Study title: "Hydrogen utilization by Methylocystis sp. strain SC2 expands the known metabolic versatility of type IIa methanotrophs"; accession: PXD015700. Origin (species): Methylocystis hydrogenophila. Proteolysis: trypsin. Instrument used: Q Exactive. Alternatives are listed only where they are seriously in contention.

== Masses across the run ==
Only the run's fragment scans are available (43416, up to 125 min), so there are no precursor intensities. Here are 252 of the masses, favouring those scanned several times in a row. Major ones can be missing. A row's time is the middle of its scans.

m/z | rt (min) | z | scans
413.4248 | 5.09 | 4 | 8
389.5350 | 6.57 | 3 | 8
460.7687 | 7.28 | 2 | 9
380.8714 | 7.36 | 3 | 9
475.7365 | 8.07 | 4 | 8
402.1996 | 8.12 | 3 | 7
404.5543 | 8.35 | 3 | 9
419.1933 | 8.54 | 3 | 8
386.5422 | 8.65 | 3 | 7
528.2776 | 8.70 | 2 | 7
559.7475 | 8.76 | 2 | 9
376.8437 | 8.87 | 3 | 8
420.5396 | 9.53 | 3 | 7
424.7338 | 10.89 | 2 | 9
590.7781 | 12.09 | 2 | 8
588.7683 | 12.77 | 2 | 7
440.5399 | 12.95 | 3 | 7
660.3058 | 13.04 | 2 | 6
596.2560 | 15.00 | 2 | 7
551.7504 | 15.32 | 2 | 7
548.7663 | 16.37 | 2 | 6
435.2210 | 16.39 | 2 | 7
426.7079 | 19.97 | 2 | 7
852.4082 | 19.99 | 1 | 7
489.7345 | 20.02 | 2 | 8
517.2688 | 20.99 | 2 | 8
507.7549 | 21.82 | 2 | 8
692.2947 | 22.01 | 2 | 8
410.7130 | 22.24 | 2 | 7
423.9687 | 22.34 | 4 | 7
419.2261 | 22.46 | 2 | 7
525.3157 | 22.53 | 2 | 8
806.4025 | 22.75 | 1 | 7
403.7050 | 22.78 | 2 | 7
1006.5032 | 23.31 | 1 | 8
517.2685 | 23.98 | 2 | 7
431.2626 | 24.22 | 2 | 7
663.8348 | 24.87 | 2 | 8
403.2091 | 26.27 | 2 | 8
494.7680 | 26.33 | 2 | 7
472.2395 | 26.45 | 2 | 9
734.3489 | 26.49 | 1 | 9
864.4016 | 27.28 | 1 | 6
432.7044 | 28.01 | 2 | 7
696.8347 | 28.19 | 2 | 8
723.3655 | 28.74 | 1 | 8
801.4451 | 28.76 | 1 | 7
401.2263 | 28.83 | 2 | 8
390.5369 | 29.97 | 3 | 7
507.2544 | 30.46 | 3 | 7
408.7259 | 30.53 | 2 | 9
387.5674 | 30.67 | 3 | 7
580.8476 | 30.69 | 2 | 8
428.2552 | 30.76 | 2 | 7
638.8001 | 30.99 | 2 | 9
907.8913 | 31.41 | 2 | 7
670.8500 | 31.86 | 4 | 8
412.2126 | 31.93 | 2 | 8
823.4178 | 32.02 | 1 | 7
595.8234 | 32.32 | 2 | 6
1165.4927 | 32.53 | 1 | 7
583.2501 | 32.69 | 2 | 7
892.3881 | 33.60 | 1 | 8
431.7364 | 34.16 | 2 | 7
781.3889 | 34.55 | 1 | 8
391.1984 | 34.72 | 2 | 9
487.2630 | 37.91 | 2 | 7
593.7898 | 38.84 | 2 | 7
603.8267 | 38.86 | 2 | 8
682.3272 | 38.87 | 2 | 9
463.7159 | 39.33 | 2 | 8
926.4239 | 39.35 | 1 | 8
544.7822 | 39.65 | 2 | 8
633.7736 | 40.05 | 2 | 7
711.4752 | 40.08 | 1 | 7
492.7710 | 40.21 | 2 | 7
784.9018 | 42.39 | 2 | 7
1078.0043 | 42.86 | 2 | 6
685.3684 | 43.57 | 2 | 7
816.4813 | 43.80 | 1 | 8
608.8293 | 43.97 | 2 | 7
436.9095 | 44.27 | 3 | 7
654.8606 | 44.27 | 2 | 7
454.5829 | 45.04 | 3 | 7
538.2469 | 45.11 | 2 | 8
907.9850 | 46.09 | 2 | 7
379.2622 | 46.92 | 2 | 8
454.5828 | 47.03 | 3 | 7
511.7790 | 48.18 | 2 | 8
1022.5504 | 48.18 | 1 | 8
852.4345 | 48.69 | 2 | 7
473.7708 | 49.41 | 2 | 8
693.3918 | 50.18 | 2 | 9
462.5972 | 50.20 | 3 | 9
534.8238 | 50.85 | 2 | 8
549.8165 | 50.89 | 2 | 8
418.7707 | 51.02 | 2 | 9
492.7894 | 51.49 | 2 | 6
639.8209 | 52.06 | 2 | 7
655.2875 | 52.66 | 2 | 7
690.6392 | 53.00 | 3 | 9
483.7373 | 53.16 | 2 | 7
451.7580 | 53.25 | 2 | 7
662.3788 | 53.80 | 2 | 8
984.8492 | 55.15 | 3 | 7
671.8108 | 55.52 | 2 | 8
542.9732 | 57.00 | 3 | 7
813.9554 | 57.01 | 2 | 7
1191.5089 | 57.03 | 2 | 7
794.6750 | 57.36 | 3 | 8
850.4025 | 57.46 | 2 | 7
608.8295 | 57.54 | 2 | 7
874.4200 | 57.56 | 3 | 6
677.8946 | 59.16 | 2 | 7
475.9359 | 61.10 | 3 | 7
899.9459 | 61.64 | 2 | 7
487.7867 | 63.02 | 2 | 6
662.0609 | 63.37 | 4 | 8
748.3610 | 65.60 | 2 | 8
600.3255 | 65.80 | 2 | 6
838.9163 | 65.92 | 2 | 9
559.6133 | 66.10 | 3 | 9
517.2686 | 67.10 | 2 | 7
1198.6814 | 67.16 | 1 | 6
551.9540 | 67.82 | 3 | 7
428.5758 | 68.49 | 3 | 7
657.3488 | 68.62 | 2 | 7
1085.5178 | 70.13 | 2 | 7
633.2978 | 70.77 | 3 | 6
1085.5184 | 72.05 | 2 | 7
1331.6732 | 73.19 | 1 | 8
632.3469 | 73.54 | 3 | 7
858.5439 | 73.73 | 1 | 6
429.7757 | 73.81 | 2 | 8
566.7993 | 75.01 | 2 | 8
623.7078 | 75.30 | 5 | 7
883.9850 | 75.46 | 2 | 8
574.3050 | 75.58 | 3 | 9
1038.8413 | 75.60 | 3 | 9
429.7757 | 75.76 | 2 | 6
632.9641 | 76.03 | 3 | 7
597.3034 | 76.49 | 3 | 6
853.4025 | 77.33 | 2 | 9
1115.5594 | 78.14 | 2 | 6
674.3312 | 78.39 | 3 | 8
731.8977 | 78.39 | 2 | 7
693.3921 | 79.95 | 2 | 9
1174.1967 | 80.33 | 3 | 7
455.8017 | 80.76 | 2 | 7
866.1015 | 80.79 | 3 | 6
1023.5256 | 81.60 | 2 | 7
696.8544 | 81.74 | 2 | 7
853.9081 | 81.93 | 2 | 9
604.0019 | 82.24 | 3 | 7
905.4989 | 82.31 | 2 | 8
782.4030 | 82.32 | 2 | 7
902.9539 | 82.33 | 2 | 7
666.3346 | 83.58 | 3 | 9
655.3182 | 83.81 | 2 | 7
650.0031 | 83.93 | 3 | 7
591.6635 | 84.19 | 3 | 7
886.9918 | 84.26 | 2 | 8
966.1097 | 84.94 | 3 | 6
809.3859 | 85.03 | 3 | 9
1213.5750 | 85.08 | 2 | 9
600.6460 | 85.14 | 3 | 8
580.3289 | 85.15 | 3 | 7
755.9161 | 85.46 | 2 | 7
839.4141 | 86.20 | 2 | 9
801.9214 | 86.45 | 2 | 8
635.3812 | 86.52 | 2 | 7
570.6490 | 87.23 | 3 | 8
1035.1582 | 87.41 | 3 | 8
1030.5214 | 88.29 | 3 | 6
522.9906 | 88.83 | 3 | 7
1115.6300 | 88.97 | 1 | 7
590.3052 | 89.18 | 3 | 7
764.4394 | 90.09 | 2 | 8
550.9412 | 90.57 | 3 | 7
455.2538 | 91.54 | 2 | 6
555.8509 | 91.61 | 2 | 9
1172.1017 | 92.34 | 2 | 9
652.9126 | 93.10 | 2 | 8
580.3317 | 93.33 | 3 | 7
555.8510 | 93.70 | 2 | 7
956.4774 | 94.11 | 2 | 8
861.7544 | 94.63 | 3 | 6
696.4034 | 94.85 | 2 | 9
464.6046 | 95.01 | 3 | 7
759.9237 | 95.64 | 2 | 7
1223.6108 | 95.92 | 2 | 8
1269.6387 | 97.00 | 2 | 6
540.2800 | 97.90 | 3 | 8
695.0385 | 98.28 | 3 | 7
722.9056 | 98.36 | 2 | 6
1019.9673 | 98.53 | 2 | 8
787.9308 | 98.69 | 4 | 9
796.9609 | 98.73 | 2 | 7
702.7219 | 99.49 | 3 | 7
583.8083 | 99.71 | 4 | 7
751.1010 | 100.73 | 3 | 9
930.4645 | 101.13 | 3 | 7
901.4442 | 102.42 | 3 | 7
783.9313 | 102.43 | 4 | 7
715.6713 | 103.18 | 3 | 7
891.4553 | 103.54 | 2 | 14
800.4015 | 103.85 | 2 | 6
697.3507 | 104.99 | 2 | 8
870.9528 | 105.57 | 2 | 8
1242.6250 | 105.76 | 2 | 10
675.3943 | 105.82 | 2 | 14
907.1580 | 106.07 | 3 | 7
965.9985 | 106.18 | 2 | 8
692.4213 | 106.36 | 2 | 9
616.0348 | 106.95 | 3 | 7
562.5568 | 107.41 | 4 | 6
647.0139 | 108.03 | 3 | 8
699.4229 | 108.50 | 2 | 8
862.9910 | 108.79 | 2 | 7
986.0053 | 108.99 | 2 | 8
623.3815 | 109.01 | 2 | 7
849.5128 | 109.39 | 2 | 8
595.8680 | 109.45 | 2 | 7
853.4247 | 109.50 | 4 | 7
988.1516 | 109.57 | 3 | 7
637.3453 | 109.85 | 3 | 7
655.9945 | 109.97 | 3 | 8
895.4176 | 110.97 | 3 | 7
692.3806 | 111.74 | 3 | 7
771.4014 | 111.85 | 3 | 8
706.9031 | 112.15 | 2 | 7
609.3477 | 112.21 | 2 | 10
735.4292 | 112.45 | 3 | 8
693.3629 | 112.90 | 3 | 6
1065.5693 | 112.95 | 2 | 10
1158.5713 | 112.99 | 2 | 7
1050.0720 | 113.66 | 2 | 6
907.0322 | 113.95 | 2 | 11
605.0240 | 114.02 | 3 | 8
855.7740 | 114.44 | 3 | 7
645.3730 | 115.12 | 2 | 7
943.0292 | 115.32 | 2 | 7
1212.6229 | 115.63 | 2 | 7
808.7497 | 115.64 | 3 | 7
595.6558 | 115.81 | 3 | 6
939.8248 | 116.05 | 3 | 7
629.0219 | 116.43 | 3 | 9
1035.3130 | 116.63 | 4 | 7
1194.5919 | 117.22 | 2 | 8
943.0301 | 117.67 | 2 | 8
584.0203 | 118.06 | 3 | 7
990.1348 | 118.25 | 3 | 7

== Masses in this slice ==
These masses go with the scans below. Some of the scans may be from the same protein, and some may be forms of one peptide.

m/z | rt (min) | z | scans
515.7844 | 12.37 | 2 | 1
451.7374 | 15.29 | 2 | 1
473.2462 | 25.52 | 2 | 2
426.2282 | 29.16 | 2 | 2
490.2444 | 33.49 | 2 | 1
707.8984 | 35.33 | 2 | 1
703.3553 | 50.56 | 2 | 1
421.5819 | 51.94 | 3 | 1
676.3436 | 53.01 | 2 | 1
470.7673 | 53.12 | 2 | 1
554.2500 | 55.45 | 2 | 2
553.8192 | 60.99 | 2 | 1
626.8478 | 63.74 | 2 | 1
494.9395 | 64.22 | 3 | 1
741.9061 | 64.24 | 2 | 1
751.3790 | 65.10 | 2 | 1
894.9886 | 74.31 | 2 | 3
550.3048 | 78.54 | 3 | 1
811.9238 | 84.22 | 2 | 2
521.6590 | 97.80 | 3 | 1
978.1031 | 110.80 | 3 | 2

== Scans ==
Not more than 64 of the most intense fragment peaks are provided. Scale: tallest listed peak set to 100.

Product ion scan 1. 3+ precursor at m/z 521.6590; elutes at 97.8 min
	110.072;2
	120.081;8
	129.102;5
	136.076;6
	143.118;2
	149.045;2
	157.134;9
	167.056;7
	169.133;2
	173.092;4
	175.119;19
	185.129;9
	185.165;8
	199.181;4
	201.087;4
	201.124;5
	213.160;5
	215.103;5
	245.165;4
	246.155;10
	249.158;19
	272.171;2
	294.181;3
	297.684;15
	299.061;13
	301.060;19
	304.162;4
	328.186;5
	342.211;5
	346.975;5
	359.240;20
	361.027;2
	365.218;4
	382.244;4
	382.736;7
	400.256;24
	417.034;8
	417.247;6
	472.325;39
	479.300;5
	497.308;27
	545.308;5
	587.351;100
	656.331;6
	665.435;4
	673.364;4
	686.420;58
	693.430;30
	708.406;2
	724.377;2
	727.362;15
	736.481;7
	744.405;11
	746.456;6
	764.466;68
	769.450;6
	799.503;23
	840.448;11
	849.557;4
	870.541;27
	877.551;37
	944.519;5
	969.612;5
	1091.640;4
What each peak is:
175.119: y(1) +R
246.155: y(2) +A
359.240: y(3) +I
472.325: y(4) +I
587.351: y(5) +D
294.181: y(5)^2
686.420: y(6) +V
799.503: y(7) +L
870.541: y(8) +A
969.612: y(9) +V
400.256: b(4)
497.308: b(5) +P
249.158: b(5)^2
297.684: b(6)^2 +P
693.430: b(7) +V
764.466: b(8) +A
382.736: b(8)^2
877.551: b(9) +L
1091.640: b(11) +VD
342.211: y(3)-NH3
382.244: b(4)-H2O
479.300: b(5)-H2O
746.456: b(8)-H2O
665.435: a(7)
849.557: a(9)
157.134: AL-CO internal
185.129: AL internal
185.165: LV-CO internal
213.160: LV internal
215.103: VD internal
328.186: LVD internal
365.218: PPVA internal
ID: KGTLPPVALVDIIAR - 99%
Source protein: Ribonuclease R (rnr, A0A3G8MCF2, Methylocystis rosea)

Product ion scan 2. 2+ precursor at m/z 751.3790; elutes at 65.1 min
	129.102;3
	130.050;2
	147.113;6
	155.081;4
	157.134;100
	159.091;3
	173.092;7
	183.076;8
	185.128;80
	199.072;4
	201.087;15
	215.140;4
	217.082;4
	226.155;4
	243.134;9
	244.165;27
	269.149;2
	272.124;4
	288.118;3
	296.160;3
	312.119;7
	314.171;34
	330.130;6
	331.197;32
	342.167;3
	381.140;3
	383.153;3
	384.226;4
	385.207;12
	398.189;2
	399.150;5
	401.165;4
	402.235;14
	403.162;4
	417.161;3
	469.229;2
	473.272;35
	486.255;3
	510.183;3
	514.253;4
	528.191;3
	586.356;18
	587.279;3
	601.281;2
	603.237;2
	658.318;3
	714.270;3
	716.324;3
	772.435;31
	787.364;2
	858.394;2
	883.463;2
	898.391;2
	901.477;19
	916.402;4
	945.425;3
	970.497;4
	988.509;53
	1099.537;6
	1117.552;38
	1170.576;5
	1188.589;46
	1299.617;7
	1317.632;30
What each peak is:
147.113: y(1) +K
244.165: y(2) +P
331.197: y(3) +S
402.235: y(4) +A
473.272: y(5) +A
586.356: y(6) +I
772.435: y(7) +W
901.477: y(8) +E
988.509: y(9) +S
1117.552: y(10) +E
1188.589: y(11) +A
1317.632: y(12) +E
185.128: b(2) +AL
314.171: b(3) +E
385.207: b(4) +A
514.253: b(5) +E
601.281: b(6) +S
916.402: b(8) +EW
129.102: y(1)-H2O
226.155: y(2)-H2O
384.226: y(4)-H2O
883.463: y(8)-H2O
970.497: y(9)-H2O
1099.537: y(10)-H2O
1170.576: y(11)-H2O
1299.617: y(12)-H2O
296.160: b(3)-H2O
898.391: b(8)-H2O
157.134: a(2)
486.255: a(5)
173.092: EA-CO internal
183.076: EA-H2O internal
199.072: ES-H2O internal
201.087: EA internal
215.140: LE-CO internal
217.082: ES internal
243.134: LE internal
288.118: AES internal
312.119: EAE-H2O internal
330.130: EAE internal
403.162: SEW internal
417.161: EAES internal
159.091: W immonium
ID: ALEAESEWIAASPK - 99%
Source protein: Energy-dependent translational throttle protein EttA (ettA, A0A3G8M7Q9, Methylocystis rosea)

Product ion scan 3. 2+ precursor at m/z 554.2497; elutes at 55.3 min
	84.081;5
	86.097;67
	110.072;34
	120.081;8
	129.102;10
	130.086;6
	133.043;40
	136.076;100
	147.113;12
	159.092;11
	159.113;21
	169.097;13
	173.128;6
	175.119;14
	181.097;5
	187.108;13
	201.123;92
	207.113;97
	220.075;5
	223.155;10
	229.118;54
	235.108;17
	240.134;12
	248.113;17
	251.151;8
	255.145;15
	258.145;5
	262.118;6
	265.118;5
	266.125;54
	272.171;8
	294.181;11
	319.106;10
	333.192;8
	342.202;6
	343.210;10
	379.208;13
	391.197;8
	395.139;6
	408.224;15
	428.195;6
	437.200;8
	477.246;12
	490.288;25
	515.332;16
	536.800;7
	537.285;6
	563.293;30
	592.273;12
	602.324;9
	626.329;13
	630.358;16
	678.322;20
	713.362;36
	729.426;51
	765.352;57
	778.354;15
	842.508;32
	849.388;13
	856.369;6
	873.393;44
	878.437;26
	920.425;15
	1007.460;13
What each peak is:
147.113: y(1) +K
294.181: y(2) +F
408.224: y(3) +N
626.329: y(5) +AF
713.362: y(6) +S
873.393: y(7) +C(+57.02)
437.200: y(7)^2
235.108: b(2) +AY
395.139: b(3) +C(+57.02)
129.102: y(1)-H2O
130.086: y(1)-NH3
391.197: y(3)-NH3
537.285: y(4)-H2O
856.369: y(7)-NH3
428.195: y(7)-H2O^2
207.113: a(2)
319.106: C(+57.02)SA internal
84.081: K-NH3 immonium
120.081: F immonium
133.043: C(cam) immonium
136.076: Y immonium
ID: AYC(+57.02)SAFNFK - 99%
Source protein: Energy-dependent translational throttle protein EttA (ettA, A0A3G8M7Q9, Methylocystis rosea)

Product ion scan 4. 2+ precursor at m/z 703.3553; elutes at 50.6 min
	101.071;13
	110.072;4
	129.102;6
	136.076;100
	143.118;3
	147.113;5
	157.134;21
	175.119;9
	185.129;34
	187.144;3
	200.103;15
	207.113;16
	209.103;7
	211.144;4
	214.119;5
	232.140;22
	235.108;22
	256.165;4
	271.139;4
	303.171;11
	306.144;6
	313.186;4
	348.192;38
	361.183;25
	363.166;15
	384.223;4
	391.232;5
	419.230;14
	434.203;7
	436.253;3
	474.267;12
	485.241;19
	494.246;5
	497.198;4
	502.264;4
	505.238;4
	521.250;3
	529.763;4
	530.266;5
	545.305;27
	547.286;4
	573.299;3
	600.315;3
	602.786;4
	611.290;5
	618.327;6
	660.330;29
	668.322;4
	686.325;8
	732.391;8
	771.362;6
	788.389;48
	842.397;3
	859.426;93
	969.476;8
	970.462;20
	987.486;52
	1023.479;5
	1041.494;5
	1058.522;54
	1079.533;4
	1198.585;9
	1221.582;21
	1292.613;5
What each peak is:
175.119: y(1) +R
232.140: y(2) +G
361.183: y(3) +E
474.267: y(4) +I
545.305: y(5) +A
660.330: y(6) +D
788.389: y(7) +Q
859.426: y(8) +A
987.486: y(9) +Q
494.246: y(9)^2
1058.522: y(10) +A
529.763: y(10)^2
1221.582: y(11) +Y
611.290: y(11)^2
1292.613: y(12) +A
185.129: b(2) +LA
348.192: b(3) +Y
419.230: b(4) +A
547.286: b(5) +Q
618.327: b(6) +A
771.362: y(7)-NH3
842.397: y(8)-NH3
969.476: y(9)-H2O
970.462: y(9)-NH3
485.241: y(9)-H2O^2
1041.494: y(10)-NH3
521.250: y(10)-NH3^2
602.786: y(11)-NH3^2
530.266: b(5)-NH3
600.315: b(6)-H2O
157.134: a(2)
391.232: a(4)
200.103: AQ internal
207.113: AY-CO internal
235.108: AY internal
271.139: AQA internal
306.144: AYA internal
363.166: YAQ internal
434.203: AYAQ internal
101.071: Q immonium
136.076: Y immonium
ID: LAYAQAQDAIEGR - 99%
Source protein: Ribonuclease R (rnr, A0A3G8MCF2, Methylocystis rosea)

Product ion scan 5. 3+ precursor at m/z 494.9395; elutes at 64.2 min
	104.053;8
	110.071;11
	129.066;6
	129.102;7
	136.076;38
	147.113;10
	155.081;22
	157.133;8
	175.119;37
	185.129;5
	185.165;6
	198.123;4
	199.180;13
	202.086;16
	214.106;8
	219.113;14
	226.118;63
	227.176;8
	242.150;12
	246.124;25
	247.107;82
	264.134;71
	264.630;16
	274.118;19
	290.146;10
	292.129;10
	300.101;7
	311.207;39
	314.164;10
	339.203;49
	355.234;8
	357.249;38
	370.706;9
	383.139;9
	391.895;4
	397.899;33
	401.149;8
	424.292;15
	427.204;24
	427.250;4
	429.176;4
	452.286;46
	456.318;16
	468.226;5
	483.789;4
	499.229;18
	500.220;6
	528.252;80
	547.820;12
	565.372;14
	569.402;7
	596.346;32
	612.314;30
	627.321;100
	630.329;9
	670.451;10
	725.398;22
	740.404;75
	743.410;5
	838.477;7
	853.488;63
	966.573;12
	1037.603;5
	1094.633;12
What each peak is:
175.119: y(1) +R
290.146: y(2) +D
427.204: y(3) +H
214.106: y(3)^2
528.252: y(4) +T
264.630: y(4)^2
627.321: y(5) +V
314.164: y(5)^2
740.404: y(6) +I
370.706: y(6)^2
853.488: y(7) +L
427.250: y(7)^2
966.573: y(8) +I
483.789: y(8)^2
1037.603: y(9) +A
1094.633: y(10) +G
547.820: y(10)^2
596.346: y(11)^2 +P
397.899: y(11)^3
292.129: b(2) +QY
630.329: b(6)
743.410: b(7) +L
274.118: b(2)-H2O
429.176: b(4)-NH3
499.229: b(5)-H2O
612.314: b(6)-H2O
725.398: b(7)-H2O
838.477: b(8)-H2O
264.134: a(2)
129.066: GA internal
155.081: PG internal
157.133: AI-CO internal
185.129: AI internal
199.180: IL-CO internal
226.118: PGA internal
227.176: IL internal
242.150: GAI internal
339.203: PGAI internal
355.234: GAIL internal
452.286: PGAIL internal
565.372: PGAILI internal
110.071: H immonium
136.076: Y immonium
ID: QYPGAILIVTHDR - 99%
Source protein: Energy-dependent translational throttle protein EttA (ettA, A0A3G8M7Q9, Methylocystis rosea)

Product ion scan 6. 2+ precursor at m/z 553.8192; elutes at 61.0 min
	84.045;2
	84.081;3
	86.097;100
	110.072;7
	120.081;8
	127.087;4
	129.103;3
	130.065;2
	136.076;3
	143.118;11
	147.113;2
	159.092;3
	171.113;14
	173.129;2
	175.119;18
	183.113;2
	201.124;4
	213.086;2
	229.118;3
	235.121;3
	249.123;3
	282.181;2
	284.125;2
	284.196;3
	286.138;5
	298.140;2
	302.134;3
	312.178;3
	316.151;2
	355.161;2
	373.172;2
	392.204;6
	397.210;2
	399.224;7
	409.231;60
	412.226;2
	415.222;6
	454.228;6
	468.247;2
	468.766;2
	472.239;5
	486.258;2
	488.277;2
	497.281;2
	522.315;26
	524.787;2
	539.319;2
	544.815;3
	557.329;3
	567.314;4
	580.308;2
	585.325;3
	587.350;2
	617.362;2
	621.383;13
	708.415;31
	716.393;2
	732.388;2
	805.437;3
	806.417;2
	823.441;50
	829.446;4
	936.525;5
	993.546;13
What each peak is:
175.119: y(1) +R
312.178: y(2) +H
409.231: y(3) +P
522.315: y(4) +I
621.383: y(5) +V
708.415: y(6) +S
823.441: y(7) +D
412.226: y(7)^2
936.525: y(8) +I
468.766: y(8)^2
993.546: y(9) +G
497.281: y(9)^2
171.113: b(2) +LG
284.196: b(3) +I
399.224: b(4) +D
486.258: b(5) +S
585.325: b(6) +V
392.204: y(3)-NH3
805.437: y(7)-H2O
806.417: y(7)-NH3
488.277: y(9)-H2O^2
468.247: b(5)-H2O
567.314: b(6)-H2O
143.118: a(2)
557.329: a(6)
544.815: prec-H2O^2
201.124: ID-CO internal
229.118: ID internal
235.121: PH internal
284.125: DSV-H2O internal
286.138: GID internal
298.140: IDS-H2O internal
302.134: DSV internal
316.151: IDS internal
373.172: GIDS internal
415.222: IDSV internal
86.097: L/I immonium
110.072: H immonium
ID: LGIDSVIPHR - 99%
Source protein: Energy-dependent translational throttle protein EttA (ettA, A0A3G8M7Q9, Methylocystis rosea)

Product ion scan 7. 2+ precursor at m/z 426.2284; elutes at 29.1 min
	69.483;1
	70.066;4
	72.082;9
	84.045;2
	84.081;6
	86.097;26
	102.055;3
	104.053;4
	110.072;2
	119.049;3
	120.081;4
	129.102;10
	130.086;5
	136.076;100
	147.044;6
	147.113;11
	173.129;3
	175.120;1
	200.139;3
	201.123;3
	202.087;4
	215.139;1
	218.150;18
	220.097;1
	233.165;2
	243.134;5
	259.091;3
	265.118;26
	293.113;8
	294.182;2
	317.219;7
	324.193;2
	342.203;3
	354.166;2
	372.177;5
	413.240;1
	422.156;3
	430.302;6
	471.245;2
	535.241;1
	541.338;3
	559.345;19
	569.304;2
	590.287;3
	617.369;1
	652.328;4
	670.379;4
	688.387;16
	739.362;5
What each peak is:
147.113: y(1) +K
218.150: y(2) +A
317.219: y(3) +V
430.302: y(4) +L
559.345: y(5) +E
688.387: y(6) +E
293.113: b(2) +YE
422.156: b(3) +E
535.241: b(4) +L
129.102: y(1)-H2O
130.086: y(1)-NH3
200.139: y(2)-H2O
201.123: y(2)-NH3
541.338: y(5)-H2O
670.379: y(6)-H2O
265.118: a(2)
215.139: EL-CO internal
243.134: EL internal
259.091: EE internal
324.193: ELV-H2O internal
342.203: ELV internal
354.166: EEL-H2O internal
372.177: EEL internal
413.240: ELVA internal
471.245: EELV internal
72.082: V immonium
84.045: E-H2O immonium
84.081: K-NH3 immonium
86.097: L/I immonium
102.055: E immonium
136.076: Y immonium
ID: YEELVAK - 99%
Source protein: Energy-dependent translational throttle protein EttA (ettA, A0A3G8M7Q9, Methylocystis rosea)

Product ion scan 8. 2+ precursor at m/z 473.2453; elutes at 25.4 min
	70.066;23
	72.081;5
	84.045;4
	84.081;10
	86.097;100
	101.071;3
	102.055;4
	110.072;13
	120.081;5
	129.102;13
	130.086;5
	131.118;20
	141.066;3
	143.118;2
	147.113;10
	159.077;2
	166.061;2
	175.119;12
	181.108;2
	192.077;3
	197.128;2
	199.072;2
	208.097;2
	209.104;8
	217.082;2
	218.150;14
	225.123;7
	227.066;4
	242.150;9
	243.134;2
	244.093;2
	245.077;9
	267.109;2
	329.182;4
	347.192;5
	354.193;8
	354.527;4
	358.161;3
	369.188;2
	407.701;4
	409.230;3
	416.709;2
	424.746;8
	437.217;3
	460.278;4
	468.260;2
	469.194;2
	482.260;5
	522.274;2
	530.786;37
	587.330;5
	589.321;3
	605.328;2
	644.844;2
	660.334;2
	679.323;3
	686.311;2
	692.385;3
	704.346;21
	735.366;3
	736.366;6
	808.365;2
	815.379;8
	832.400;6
What each peak is:
147.113: y(1) +K
218.150: y(2) +A
347.192: y(3) +E
460.278: y(4) +I
589.321: y(5) +E
704.346: y(6) +D
832.400: y(7) +Q
416.709: y(7)^2
242.150: b(2) +LQ
129.102: y(1)-H2O
130.086: y(1)-NH3
815.379: y(7)-NH3
407.701: y(7)-H2O^2
225.123: b(2)-NH3
469.194: b(4)-NH3
329.182: a(3)
217.082: DE-CO internal
227.066: DE-H2O internal
243.134: EI internal
244.093: QD internal
245.077: DE internal
358.161: DEI internal
84.045: E-H2O immonium
84.081: K-NH3 immonium
86.097: L/I immonium
101.071: Q immonium
102.055: E immonium
ID: LQDEIEAK - 99%
Source protein: Energy-dependent translational throttle protein EttA (ettA, A0A3G8M7Q9, Methylocystis rosea)

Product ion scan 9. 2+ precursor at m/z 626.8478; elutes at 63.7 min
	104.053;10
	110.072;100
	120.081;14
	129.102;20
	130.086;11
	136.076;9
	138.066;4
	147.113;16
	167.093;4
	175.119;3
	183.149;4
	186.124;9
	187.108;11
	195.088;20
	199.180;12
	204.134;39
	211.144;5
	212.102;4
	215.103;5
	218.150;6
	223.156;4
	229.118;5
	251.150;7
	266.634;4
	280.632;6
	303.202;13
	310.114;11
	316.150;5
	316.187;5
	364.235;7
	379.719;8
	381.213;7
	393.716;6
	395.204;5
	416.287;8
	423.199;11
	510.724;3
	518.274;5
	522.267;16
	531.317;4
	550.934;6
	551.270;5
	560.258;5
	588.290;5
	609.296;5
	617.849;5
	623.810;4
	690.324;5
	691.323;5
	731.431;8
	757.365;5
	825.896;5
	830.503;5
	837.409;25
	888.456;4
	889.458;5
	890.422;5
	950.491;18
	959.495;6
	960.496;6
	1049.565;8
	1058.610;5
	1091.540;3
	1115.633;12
What each peak is:
147.113: y(1) +K
204.134: y(2) +G
303.202: y(3) +V
416.287: y(4) +L
531.317: y(5) +D
731.431: y(7) +SI
830.503: y(8) +V
1058.610: y(10) +DL
1115.633: y(11) +G
195.088: b(2) +HG
310.114: b(3) +D
423.199: b(4) +L
522.267: b(5) +V
609.296: b(6) +S
837.409: b(8) +ID
950.491: b(9) +L
1049.565: b(10) +V
129.102: y(1)-H2O
130.086: y(1)-NH3
186.124: y(2)-H2O
187.108: y(2)-NH3
167.093: a(2)
395.204: a(4)
617.849: prec-H2O^2
229.118: DL internal
316.150: SID internal
110.072: H immonium
ID: HGDLVSIDLVGK - 99%
Source protein: Ribonuclease R (rnr, A0A3G8MCF2, Methylocystis rosea)
Likely interfering peptide: LLHLDGHMADAALHYAK, 3+, precursor 625.99. Ions: y(2) 218.150, b(3) 364.235, y(3) 381.213, y(4) 518.274, y(8) 888.456, y(9) 959.495

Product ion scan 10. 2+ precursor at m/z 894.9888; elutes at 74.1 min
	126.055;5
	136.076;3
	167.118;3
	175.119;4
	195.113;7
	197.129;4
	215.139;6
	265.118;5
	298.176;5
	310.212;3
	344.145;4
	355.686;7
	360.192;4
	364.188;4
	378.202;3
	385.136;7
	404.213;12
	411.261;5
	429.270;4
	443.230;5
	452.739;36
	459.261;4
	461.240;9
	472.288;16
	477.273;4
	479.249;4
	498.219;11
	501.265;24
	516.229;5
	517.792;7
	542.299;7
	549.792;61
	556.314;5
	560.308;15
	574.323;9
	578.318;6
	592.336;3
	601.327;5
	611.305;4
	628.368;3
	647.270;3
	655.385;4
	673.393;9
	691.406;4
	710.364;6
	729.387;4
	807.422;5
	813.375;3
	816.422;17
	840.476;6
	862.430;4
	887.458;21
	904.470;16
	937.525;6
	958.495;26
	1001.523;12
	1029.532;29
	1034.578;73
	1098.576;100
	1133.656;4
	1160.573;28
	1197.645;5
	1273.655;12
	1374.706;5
What each peak is: nothing assigned
ID: unassigned

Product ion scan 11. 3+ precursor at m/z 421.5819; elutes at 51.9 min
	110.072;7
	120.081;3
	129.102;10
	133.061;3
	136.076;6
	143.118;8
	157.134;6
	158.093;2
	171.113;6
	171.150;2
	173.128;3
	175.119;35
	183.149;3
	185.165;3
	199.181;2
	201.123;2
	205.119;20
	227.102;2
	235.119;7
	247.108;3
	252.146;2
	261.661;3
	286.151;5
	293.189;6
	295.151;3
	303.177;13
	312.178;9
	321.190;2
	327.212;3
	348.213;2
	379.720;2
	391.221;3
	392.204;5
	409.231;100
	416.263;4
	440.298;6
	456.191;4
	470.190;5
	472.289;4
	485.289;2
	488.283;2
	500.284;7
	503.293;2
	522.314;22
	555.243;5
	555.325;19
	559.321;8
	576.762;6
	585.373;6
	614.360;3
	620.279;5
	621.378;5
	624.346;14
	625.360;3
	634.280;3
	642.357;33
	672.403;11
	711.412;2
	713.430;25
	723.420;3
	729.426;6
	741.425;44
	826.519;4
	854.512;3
Against scan 6, the neutral mass is about 156.10 Da heavier. Shared peaks include that scan's y(1), y(2), y(3), y(4) and y(5). Shifted by that mass: scan 6's b(2) to 327.212 (b(3) here), b(3) to 440.298 (b(4) here), b(4) to 555.325 (b(5) here), b(5) to 642.357 (b(6) here), b(6) to 741.425 (b(7) here).
What each peak is:
175.119: y(1) +R
312.178: y(2) +H
409.231: y(3) +P
205.119: y(3)^2
522.314: y(4) +I
261.661: y(4)^2
621.378: y(5) +V
327.212: b(3) +RLG
440.298: b(4) +I
555.325: b(5) +D
642.357: b(6) +S
741.425: b(7) +V
854.512: b(8) +I
158.093: y(1)-NH3
295.151: y(2)-NH3
391.221: y(3)-H2O
392.204: y(3)-NH3
624.346: b(6)-H2O
723.420: b(7)-H2O
614.360: a(6)
713.430: a(7)
826.519: a(8)
235.119: PH internal
110.072: H immonium
ID: RLGIDSVIPHR - 99%
Source protein: Energy-dependent translational throttle protein EttA (ettA, A0A3G8M7Q9, Methylocystis rosea)
Likely interfering peptide: IGLAIAER, 2+, precursor 421.76. Ions: b(2) 171.113, y(4) 488.283, y(5) 559.321, y(6) 672.403, y(7) 729.426

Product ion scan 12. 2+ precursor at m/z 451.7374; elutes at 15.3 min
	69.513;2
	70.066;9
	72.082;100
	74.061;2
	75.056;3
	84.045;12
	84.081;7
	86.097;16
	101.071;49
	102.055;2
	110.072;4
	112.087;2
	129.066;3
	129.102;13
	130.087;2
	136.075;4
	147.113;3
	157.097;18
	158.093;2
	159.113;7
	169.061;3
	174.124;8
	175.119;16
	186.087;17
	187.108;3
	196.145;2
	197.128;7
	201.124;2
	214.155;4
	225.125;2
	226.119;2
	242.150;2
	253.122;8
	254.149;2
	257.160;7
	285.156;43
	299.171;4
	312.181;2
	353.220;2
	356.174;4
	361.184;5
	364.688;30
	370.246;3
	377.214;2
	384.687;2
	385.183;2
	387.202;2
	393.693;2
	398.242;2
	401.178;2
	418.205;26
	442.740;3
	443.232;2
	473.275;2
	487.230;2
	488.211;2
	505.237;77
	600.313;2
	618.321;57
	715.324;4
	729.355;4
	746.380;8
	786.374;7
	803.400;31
What each peak is:
175.119: y(1) +R
361.184: y(3) +GE
418.205: y(4) +G
505.237: y(5) +S
253.122: y(5)^2
618.321: y(6) +L
746.380: y(7) +Q
803.400: y(8) +G
157.097: b(2) +VG
285.156: b(3) +Q
398.242: b(4) +L
158.093: y(1)-NH3
401.178: y(4)-NH3
487.230: y(5)-H2O
488.211: y(5)-NH3
600.313: y(6)-H2O
729.355: y(7)-NH3
364.688: y(7)-H2O^2
786.374: y(8)-NH3
393.693: y(8)-NH3^2
129.102: a(2)
257.160: a(3)
370.246: a(4)
186.087: GQ internal
201.124: LS internal
214.155: QL-CO internal
242.150: QL internal
299.171: GQL internal
72.082: V immonium
84.045: E-H2O immonium
86.097: L/I immonium
101.071: Q immonium
102.055: E immonium
112.087: R-NH3 immonium
ID: VGQLSGGER - 99%
Source protein: Energy-dependent translational throttle protein EttA (ettA, A0A3G8M7Q9, Methylocystis rosea)

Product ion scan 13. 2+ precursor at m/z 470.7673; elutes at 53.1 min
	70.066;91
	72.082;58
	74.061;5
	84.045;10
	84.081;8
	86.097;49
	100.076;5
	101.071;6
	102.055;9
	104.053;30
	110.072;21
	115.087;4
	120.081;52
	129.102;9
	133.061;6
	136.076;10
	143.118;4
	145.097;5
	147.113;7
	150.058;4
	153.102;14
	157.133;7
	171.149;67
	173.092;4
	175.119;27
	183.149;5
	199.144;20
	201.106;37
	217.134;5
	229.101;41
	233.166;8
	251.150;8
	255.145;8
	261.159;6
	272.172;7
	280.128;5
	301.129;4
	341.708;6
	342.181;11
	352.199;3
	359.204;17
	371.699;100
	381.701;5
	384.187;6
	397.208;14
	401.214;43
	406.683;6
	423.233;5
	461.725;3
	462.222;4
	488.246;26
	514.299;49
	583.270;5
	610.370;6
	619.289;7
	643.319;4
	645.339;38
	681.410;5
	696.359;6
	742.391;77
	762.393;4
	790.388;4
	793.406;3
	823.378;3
What each peak is:
175.119: y(1) +R
401.214: y(3) +PE
514.299: y(4) +L
645.339: y(5) +M
742.391: y(6) +P
371.699: y(6)^2
199.144: b(2) +VV
384.187: y(3)-NH3
171.149: a(2)
201.106: PM-CO internal
229.101: PM internal
70.066: P immonium
72.082: V immonium
84.045: E-H2O immonium
86.097: L/I immonium
102.055: E immonium
104.053: M immonium
ID: VVPMLPER - 98%
Source protein: Ribonuclease R (rnr, A0A3G8MCF2, Methylocystis rosea)

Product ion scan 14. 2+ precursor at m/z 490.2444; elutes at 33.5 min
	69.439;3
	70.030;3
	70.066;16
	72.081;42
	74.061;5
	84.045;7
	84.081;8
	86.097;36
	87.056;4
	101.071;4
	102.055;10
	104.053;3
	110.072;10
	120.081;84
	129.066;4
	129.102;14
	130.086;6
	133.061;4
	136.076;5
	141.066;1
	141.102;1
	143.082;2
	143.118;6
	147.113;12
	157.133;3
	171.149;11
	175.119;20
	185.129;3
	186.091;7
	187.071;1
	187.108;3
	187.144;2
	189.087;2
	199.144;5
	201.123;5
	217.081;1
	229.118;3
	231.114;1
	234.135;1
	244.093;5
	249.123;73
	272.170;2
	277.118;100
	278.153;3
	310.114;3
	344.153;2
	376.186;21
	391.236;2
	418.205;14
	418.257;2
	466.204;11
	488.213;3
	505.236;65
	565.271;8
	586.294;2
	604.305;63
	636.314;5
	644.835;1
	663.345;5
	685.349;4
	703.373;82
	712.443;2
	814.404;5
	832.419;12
What each peak is:
175.119: y(1) +R
418.205: y(4) +GGE
505.236: y(5) +S
604.305: y(6) +V
703.373: y(7) +V
832.419: y(8) +E
277.118: b(2) +FE
376.186: b(3) +V
344.153: y(3)-NH3
488.213: y(5)-NH3
586.294: y(6)-H2O
814.404: y(8)-H2O
249.123: a(2)
171.149: VV-CO internal
187.071: GE internal
187.108: VS internal
199.144: VV internal
201.123: EV-CO internal
229.118: EV internal
244.093: GGE internal
72.081: V immonium
84.045: E-H2O immonium
102.055: E immonium
120.081: F immonium
ID: FEVVSGGER - 99%
Source protein: Ribonuclease R (rnr, A0A3G8MCF2, Methylocystis rosea)

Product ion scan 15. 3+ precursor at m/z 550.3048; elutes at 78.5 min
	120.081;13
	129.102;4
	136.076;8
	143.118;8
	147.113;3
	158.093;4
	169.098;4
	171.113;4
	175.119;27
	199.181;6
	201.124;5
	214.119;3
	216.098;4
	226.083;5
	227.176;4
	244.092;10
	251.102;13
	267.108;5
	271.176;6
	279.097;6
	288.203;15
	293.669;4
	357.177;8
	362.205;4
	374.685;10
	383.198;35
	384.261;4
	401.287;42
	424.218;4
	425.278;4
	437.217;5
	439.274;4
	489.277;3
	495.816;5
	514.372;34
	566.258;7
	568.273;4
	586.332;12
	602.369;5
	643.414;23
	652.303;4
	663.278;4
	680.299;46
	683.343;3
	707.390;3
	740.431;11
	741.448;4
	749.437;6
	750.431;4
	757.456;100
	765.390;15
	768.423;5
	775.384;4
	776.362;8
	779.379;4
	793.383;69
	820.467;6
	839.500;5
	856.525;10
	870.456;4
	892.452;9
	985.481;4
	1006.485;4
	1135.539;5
What each peak is:
175.119: y(1) +R
288.203: y(2) +L
401.287: y(3) +I
514.372: y(4) +I
643.414: y(5) +E
757.456: y(6) +N
856.525: y(7) +V
171.113: b(2) +GL
437.217: b(4) +EH
566.258: b(5) +E
680.299: b(6) +N
793.383: b(7) +I
892.452: b(8) +V
1135.539: b(10) +NE
568.273: b(10)^2
158.093: y(1)-NH3
271.176: y(2)-NH3
384.261: y(3)-NH3
740.431: y(6)-NH3
839.500: y(7)-NH3
663.278: b(6)-NH3
776.362: b(7)-NH3
143.118: a(2)
652.303: a(6)
765.390: a(7)
199.181: II-CO internal
214.119: VN internal
216.098: EN-CO internal
226.083: EN-H2O internal
227.176: II internal
244.092: EN internal
267.108: EH internal
357.177: ENI internal
ID: GLEHENIVNEIILR - 99%
Source protein: Ribonuclease R (rnr, A0A3G8MCF2, Methylocystis rosea)

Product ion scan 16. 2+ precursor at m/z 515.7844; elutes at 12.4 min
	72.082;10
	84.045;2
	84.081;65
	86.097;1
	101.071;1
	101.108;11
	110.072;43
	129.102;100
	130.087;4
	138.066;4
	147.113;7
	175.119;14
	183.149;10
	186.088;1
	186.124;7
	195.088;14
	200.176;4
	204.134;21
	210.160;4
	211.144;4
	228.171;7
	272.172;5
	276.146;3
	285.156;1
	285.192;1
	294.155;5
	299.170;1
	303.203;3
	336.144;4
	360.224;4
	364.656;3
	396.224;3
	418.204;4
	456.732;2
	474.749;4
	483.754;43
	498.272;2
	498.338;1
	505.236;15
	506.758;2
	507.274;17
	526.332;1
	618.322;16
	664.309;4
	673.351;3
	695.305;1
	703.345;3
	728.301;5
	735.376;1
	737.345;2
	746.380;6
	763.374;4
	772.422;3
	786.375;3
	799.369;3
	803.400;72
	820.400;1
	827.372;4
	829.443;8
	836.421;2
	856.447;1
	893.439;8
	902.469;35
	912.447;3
Compared with scan 12, the neutral mass is about 128.09 Da heavier. Shared peaks include scan 12's y(1), y(4), y(5), y(6), y(7) and y(8). Moved by the same mass: scan 12's b(2) to 285.192 (b(3) here), b(4) to 526.332 (b(5) here).
What each peak is:
175.119: y(1) +R
418.204: y(4) +GGE
505.236: y(5) +S
618.322: y(6) +L
746.380: y(7) +Q
803.400: y(8) +G
902.469: y(9) +V
228.171: b(2) +KV
285.192: b(3) +G
526.332: b(5) +QL
856.447: b(9)
786.375: y(8)-NH3
210.160: b(2)-H2O
211.144: b(2)-NH3
396.224: b(4)-NH3
101.108: a(1)
200.176: a(2)
498.338: a(5)
507.274: prec-NH3^2
285.156: VGQ internal
299.170: GQL internal
72.082: V immonium
84.045: E-H2O immonium
84.081: K-NH3 immonium
86.097: L/I immonium
101.071: Q immonium
ID: KVGQLSGGER - 99%
Source protein: Energy-dependent translational throttle protein EttA (ettA, A0A3G8M7Q9, Methylocystis rosea)
Likely interfering peptide: HGVTM(+15.99)EGVGK, 2+, precursor 515.75. Ions: y(1) 147.113, b(2) 195.088, y(2) 204.134, b(3) 294.155, y(3) 303.203, y(4) 360.224, b(7) 728.301, y(7) 737.345, b(8) 827.372, y(8) 836.421, y(9) 893.439

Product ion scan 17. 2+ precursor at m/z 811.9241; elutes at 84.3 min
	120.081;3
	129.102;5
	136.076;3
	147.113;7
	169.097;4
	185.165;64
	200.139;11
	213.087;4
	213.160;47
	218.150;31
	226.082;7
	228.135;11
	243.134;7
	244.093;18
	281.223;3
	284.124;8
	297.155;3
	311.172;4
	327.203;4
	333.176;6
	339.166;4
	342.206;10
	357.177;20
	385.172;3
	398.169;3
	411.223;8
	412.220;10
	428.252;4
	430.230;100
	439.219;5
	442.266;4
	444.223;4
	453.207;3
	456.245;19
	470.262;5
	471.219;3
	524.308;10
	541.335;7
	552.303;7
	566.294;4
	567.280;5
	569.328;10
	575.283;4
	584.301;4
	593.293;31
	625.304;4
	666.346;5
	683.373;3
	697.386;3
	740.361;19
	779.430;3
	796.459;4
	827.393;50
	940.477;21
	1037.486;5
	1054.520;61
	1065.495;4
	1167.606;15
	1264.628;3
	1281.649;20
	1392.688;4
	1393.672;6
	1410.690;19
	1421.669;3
What each peak is:
147.113: y(1) +K
218.150: y(2) +A
333.176: y(3) +D
430.230: y(4) +P
593.293: y(5) +Y
740.361: y(6) +F
827.393: y(7) +S
940.477: y(8) +L
1054.520: y(9) +N
1167.606: y(10) +I
584.301: y(10)^2
1281.649: y(11) +N
1410.690: y(12) +E
213.160: b(2) +VL
342.206: b(3) +E
456.245: b(4) +N
569.328: b(5) +I
683.373: b(6) +N
796.459: b(7) +L
129.102: y(1)-H2O
200.139: y(2)-H2O
412.220: y(4)-H2O
575.283: y(5)-H2O
1037.486: y(9)-NH3
1264.628: y(11)-NH3
1392.688: y(12)-H2O
1393.672: y(12)-NH3
439.219: b(4)-NH3
552.303: b(5)-NH3
666.346: b(6)-NH3
779.430: b(7)-NH3
185.165: a(2)
428.252: a(4)
541.335: a(5)
213.087: PD internal
226.082: EN-H2O internal
228.135: NI internal
243.134: LE internal
244.093: EN internal
284.124: PDA internal
339.166: LEN-H2O internal
357.177: LEN internal
398.169: SFY internal
470.262: LENI internal
471.219: ENIN internal
120.081: F immonium
136.076: Y immonium
ID: VLENINLSFYPDAK - 99%
Source protein: Energy-dependent translational throttle protein EttA (ettA, A0A3G8M7Q9, Methylocystis rosea)

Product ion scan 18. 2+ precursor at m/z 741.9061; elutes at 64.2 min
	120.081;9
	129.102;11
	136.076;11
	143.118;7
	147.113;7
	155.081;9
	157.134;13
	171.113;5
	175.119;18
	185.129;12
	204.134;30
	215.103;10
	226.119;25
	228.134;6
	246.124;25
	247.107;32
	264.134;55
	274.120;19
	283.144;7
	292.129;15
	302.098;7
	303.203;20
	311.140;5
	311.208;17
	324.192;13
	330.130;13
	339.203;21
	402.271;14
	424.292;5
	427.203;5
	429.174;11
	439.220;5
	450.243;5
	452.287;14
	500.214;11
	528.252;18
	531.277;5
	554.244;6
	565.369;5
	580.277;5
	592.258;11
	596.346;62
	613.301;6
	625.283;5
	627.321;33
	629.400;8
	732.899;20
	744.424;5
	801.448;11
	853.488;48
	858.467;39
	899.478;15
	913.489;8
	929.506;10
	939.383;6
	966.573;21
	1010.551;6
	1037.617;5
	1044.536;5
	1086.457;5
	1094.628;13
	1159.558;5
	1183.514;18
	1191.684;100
Same neutral mass as scan 5, in a different charge state and at about the same time. Shared peaks include scan 5's y(3), y(4), y(5), y(7), y(8), y(9), y(10) and y(11)^2.
What each peak is:
175.119: y(1) +R
427.203: y(3) +HD
528.252: y(4) +T
627.321: y(5) +V
853.488: y(7) +LI
966.573: y(8) +I
1037.617: y(9) +A
1094.628: y(10) +G
1191.684: y(11) +P
596.346: y(11)^2
292.129: b(2) +QY
274.120: b(2)-H2O
429.174: b(4)-NH3
500.214: b(5)-NH3
613.301: b(6)-NH3
264.134: a(2)
732.899: prec-H2O^2
155.081: PG internal
157.134: AI-CO internal
185.129: AI internal
226.119: PGA internal
339.203: PGAI internal
452.287: PGAIL internal
565.369: PGAILI internal
136.076: Y immonium
ID: QYPGAILIVTHDR - 99%
Source protein: Energy-dependent translational throttle protein EttA (ettA, A0A3G8M7Q9, Methylocystis rosea)

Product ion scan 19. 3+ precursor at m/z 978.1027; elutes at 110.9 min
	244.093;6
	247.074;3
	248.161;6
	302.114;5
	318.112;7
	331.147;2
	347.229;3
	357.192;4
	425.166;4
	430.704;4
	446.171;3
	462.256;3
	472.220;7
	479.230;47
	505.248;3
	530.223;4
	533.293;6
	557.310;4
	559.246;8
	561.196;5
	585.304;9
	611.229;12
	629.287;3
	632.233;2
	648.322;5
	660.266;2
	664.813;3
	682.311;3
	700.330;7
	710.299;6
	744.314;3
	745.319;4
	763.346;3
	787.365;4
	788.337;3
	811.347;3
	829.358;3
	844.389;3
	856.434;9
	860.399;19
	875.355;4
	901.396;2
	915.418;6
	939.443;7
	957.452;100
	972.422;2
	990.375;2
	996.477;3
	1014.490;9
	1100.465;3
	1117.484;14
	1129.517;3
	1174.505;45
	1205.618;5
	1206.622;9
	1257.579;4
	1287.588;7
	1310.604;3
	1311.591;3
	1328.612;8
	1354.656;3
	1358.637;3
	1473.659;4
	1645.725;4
What each peak is:
248.161: y(2) +TK
347.229: y(3) +V
462.256: y(4) +D
533.293: y(5) +A
648.322: y(6) +D
763.346: y(7) +D
860.399: y(8) +P
430.704: y(8)^2
957.452: y(9) +P
479.230: y(9)^2
1117.484: y(10) +C(+57.02)
559.246: y(10)^2
1174.505: y(11) +G
1287.588: y(12) +L
1358.637: y(13) +A
1473.659: y(14) +D
357.192: b(3) +GLW
472.220: b(4) +D
585.304: b(5) +L
700.330: b(6) +D
787.365: b(7) +S
915.418: b(8) +Q
1014.490: b(9) +V
1129.517: b(10) +D
1257.579: b(11) +Q
1328.612: b(12) +A
1645.725: b(15) +MDA
939.443: y(9)-H2O
1100.465: y(10)-NH3
829.358: y(16)-H2O^2
996.477: b(9)-H2O
1310.604: b(12)-H2O
1311.591: b(12)-NH3
557.310: a(5)
972.422: prec-NH3^3
244.093: DQ internal
247.074: MD internal
302.114: WD internal
318.112: AMD internal
425.166: PPDD internal
446.171: DQAM internal
530.223: WDLD internal
611.229: PPDDAD internal
ID: GLWDLDSQVDQAMDALGC(+57.02)PPDDADVTK - 99%
Source protein: Energy-dependent translational throttle protein EttA (ettA, A0A3G8M7Q9, Methylocystis rosea)

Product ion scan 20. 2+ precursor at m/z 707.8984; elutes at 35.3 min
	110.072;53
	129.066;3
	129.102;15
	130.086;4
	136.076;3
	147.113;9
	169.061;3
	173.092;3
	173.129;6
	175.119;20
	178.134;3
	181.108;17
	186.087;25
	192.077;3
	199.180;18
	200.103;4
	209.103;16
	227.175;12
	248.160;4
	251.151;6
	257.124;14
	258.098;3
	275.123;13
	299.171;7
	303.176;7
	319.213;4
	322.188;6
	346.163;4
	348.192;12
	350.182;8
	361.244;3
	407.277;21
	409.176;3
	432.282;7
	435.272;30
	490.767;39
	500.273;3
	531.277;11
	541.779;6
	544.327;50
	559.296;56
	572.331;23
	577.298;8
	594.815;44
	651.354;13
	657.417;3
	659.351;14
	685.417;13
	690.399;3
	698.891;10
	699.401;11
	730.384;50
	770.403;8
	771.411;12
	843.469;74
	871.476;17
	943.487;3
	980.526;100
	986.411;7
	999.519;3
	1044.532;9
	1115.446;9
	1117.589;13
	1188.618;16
What each peak is:
175.119: y(1) +R
303.176: y(3) +GA
544.327: y(5) +QI
659.351: y(6) +D
730.384: y(7) +A
843.469: y(8) +L
980.526: y(9) +H
490.767: y(9)^2
1117.589: y(10) +H
559.296: y(10)^2
1188.618: y(11) +A
594.815: y(11)^2
651.354: y(12)^2 +I
227.175: b(2) +LI
435.272: b(4) +AH
572.331: b(5) +H
685.417: b(6) +L
871.476: b(8) +AD
500.273: b(9)^2 +Q
199.180: a(2)
407.277: a(4)
657.417: a(6)
698.891: prec-H2O^2
129.066: GA internal
181.108: AH-CO internal
209.103: AH internal
251.151: HL internal
275.123: HH internal
299.171: QIG internal
322.188: IAH internal
346.163: AHH internal
110.072: H immonium
ID: LIAHHLADQIGAR - 99%
Source protein: Ribonuclease R (rnr, A0A3G8MCF2, Methylocystis rosea)

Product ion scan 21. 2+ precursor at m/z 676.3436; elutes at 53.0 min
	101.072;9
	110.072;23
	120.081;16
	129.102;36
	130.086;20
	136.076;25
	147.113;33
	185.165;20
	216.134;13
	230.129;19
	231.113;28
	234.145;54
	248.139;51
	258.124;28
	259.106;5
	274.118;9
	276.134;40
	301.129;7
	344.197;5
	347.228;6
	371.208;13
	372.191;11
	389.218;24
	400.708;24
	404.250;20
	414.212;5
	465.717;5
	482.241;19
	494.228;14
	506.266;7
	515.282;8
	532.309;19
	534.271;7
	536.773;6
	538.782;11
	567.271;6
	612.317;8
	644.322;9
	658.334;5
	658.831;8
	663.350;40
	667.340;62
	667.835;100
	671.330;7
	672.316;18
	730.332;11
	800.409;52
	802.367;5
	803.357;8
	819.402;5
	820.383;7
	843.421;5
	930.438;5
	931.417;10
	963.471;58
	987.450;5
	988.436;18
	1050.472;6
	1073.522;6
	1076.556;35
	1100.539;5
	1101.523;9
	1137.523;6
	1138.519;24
What each peak is:
147.113: y(1) +K
234.145: y(2) +S
347.228: y(3) +L
404.250: y(4) +G
532.309: y(5) +Q
663.350: y(6) +M
800.409: y(7) +H
400.708: y(7)^2
963.471: y(8) +Y
482.241: y(8)^2
1076.556: y(9) +I
538.782: y(9)^2
612.317: y(10)^2 +F
276.134: b(2) +QF
389.218: b(3) +I
820.383: b(6) +YHM
129.102: y(1)-H2O
130.086: y(1)-NH3
216.134: y(2)-H2O
515.282: y(5)-NH3
258.124: b(2)-H2O
259.106: b(2)-NH3
371.208: b(3)-H2O
372.191: b(3)-NH3
534.271: b(4)-H2O
671.330: b(5)-H2O
672.316: b(5)-NH3
802.367: b(6)-H2O
803.357: b(6)-NH3
930.438: b(7)-H2O
931.417: b(7)-NH3
465.717: b(7)-H2O^2
987.450: b(8)-H2O
988.436: b(8)-NH3
494.228: b(8)-H2O^2
1100.539: b(9)-H2O
1101.523: b(9)-NH3
101.072: a(1)
248.139: a(2)
667.340: prec-H2O^2
667.835: prec-NH3^2
301.129: YH internal
414.212: IYH internal
110.072: H immonium
120.081: F immonium
136.076: Y immonium
ID: QFIYHMQGLSK - 99%
Source protein: Energy-dependent translational throttle protein EttA (ettA, A0A3G8M7Q9, Methylocystis rosea)

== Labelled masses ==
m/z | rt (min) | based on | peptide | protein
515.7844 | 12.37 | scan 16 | KVGQLSGGER | ettA
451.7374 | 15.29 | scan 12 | VGQLSGGER | ettA
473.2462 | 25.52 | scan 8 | LQDEIEAK | ettA
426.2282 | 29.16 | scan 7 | YEELVAK | ettA
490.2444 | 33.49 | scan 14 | FEVVSGGER | rnr
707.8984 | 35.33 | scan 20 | LIAHHLADQIGAR | rnr
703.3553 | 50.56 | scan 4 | LAYAQAQDAIEGR | rnr
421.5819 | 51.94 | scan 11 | RLGIDSVIPHR | ettA
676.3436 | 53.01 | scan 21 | QFIYHMQGLSK | ettA
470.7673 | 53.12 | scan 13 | VVPMLPER | rnr
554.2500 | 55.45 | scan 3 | AYC(+57.02)SAFNFK | ettA
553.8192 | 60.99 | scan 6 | LGIDSVIPHR | ettA
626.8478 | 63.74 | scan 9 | HGDLVSIDLVGK | rnr
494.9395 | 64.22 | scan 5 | QYPGAILIVTHDR | ettA
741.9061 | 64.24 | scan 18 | QYPGAILIVTHDR | ettA
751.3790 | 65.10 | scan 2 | ALEAESEWIAASPK | ettA
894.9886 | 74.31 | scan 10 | unknown | -
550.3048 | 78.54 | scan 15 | GLEHENIVNEIILR | rnr
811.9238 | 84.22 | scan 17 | VLENINLSFYPDAK | ettA
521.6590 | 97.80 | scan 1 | KGTLPPVALVDIIAR | rnr
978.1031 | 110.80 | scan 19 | GLWDLDSQVDQAMDALGC(+57.02)PPDDADVTK | ettA

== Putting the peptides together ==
- Scans 1, 4, 9, 13, 14, 15 and 20: 7 peptides of Ribonuclease R (rnr, A0A3G8MCF2, Methylocystis rosea). These scans cover residues 78-92, 207-218, 347-354, 399-411, 545-558, 643-655 and 730-738 of its 762 residues.
- Scans 2, 3, 5, 6, 7, 8, 11, 12, 16, 17, 18, 19 and 21: 12 peptides of Energy-dependent translational throttle protein EttA (ettA, A0A3G8M7Q9, Methylocystis rosea). These scans cover residues 4-14, 22-35, 123-157, 202-214, 263-276, 289-295, 421-429, 436-445 and 532-542 of its 550 residues.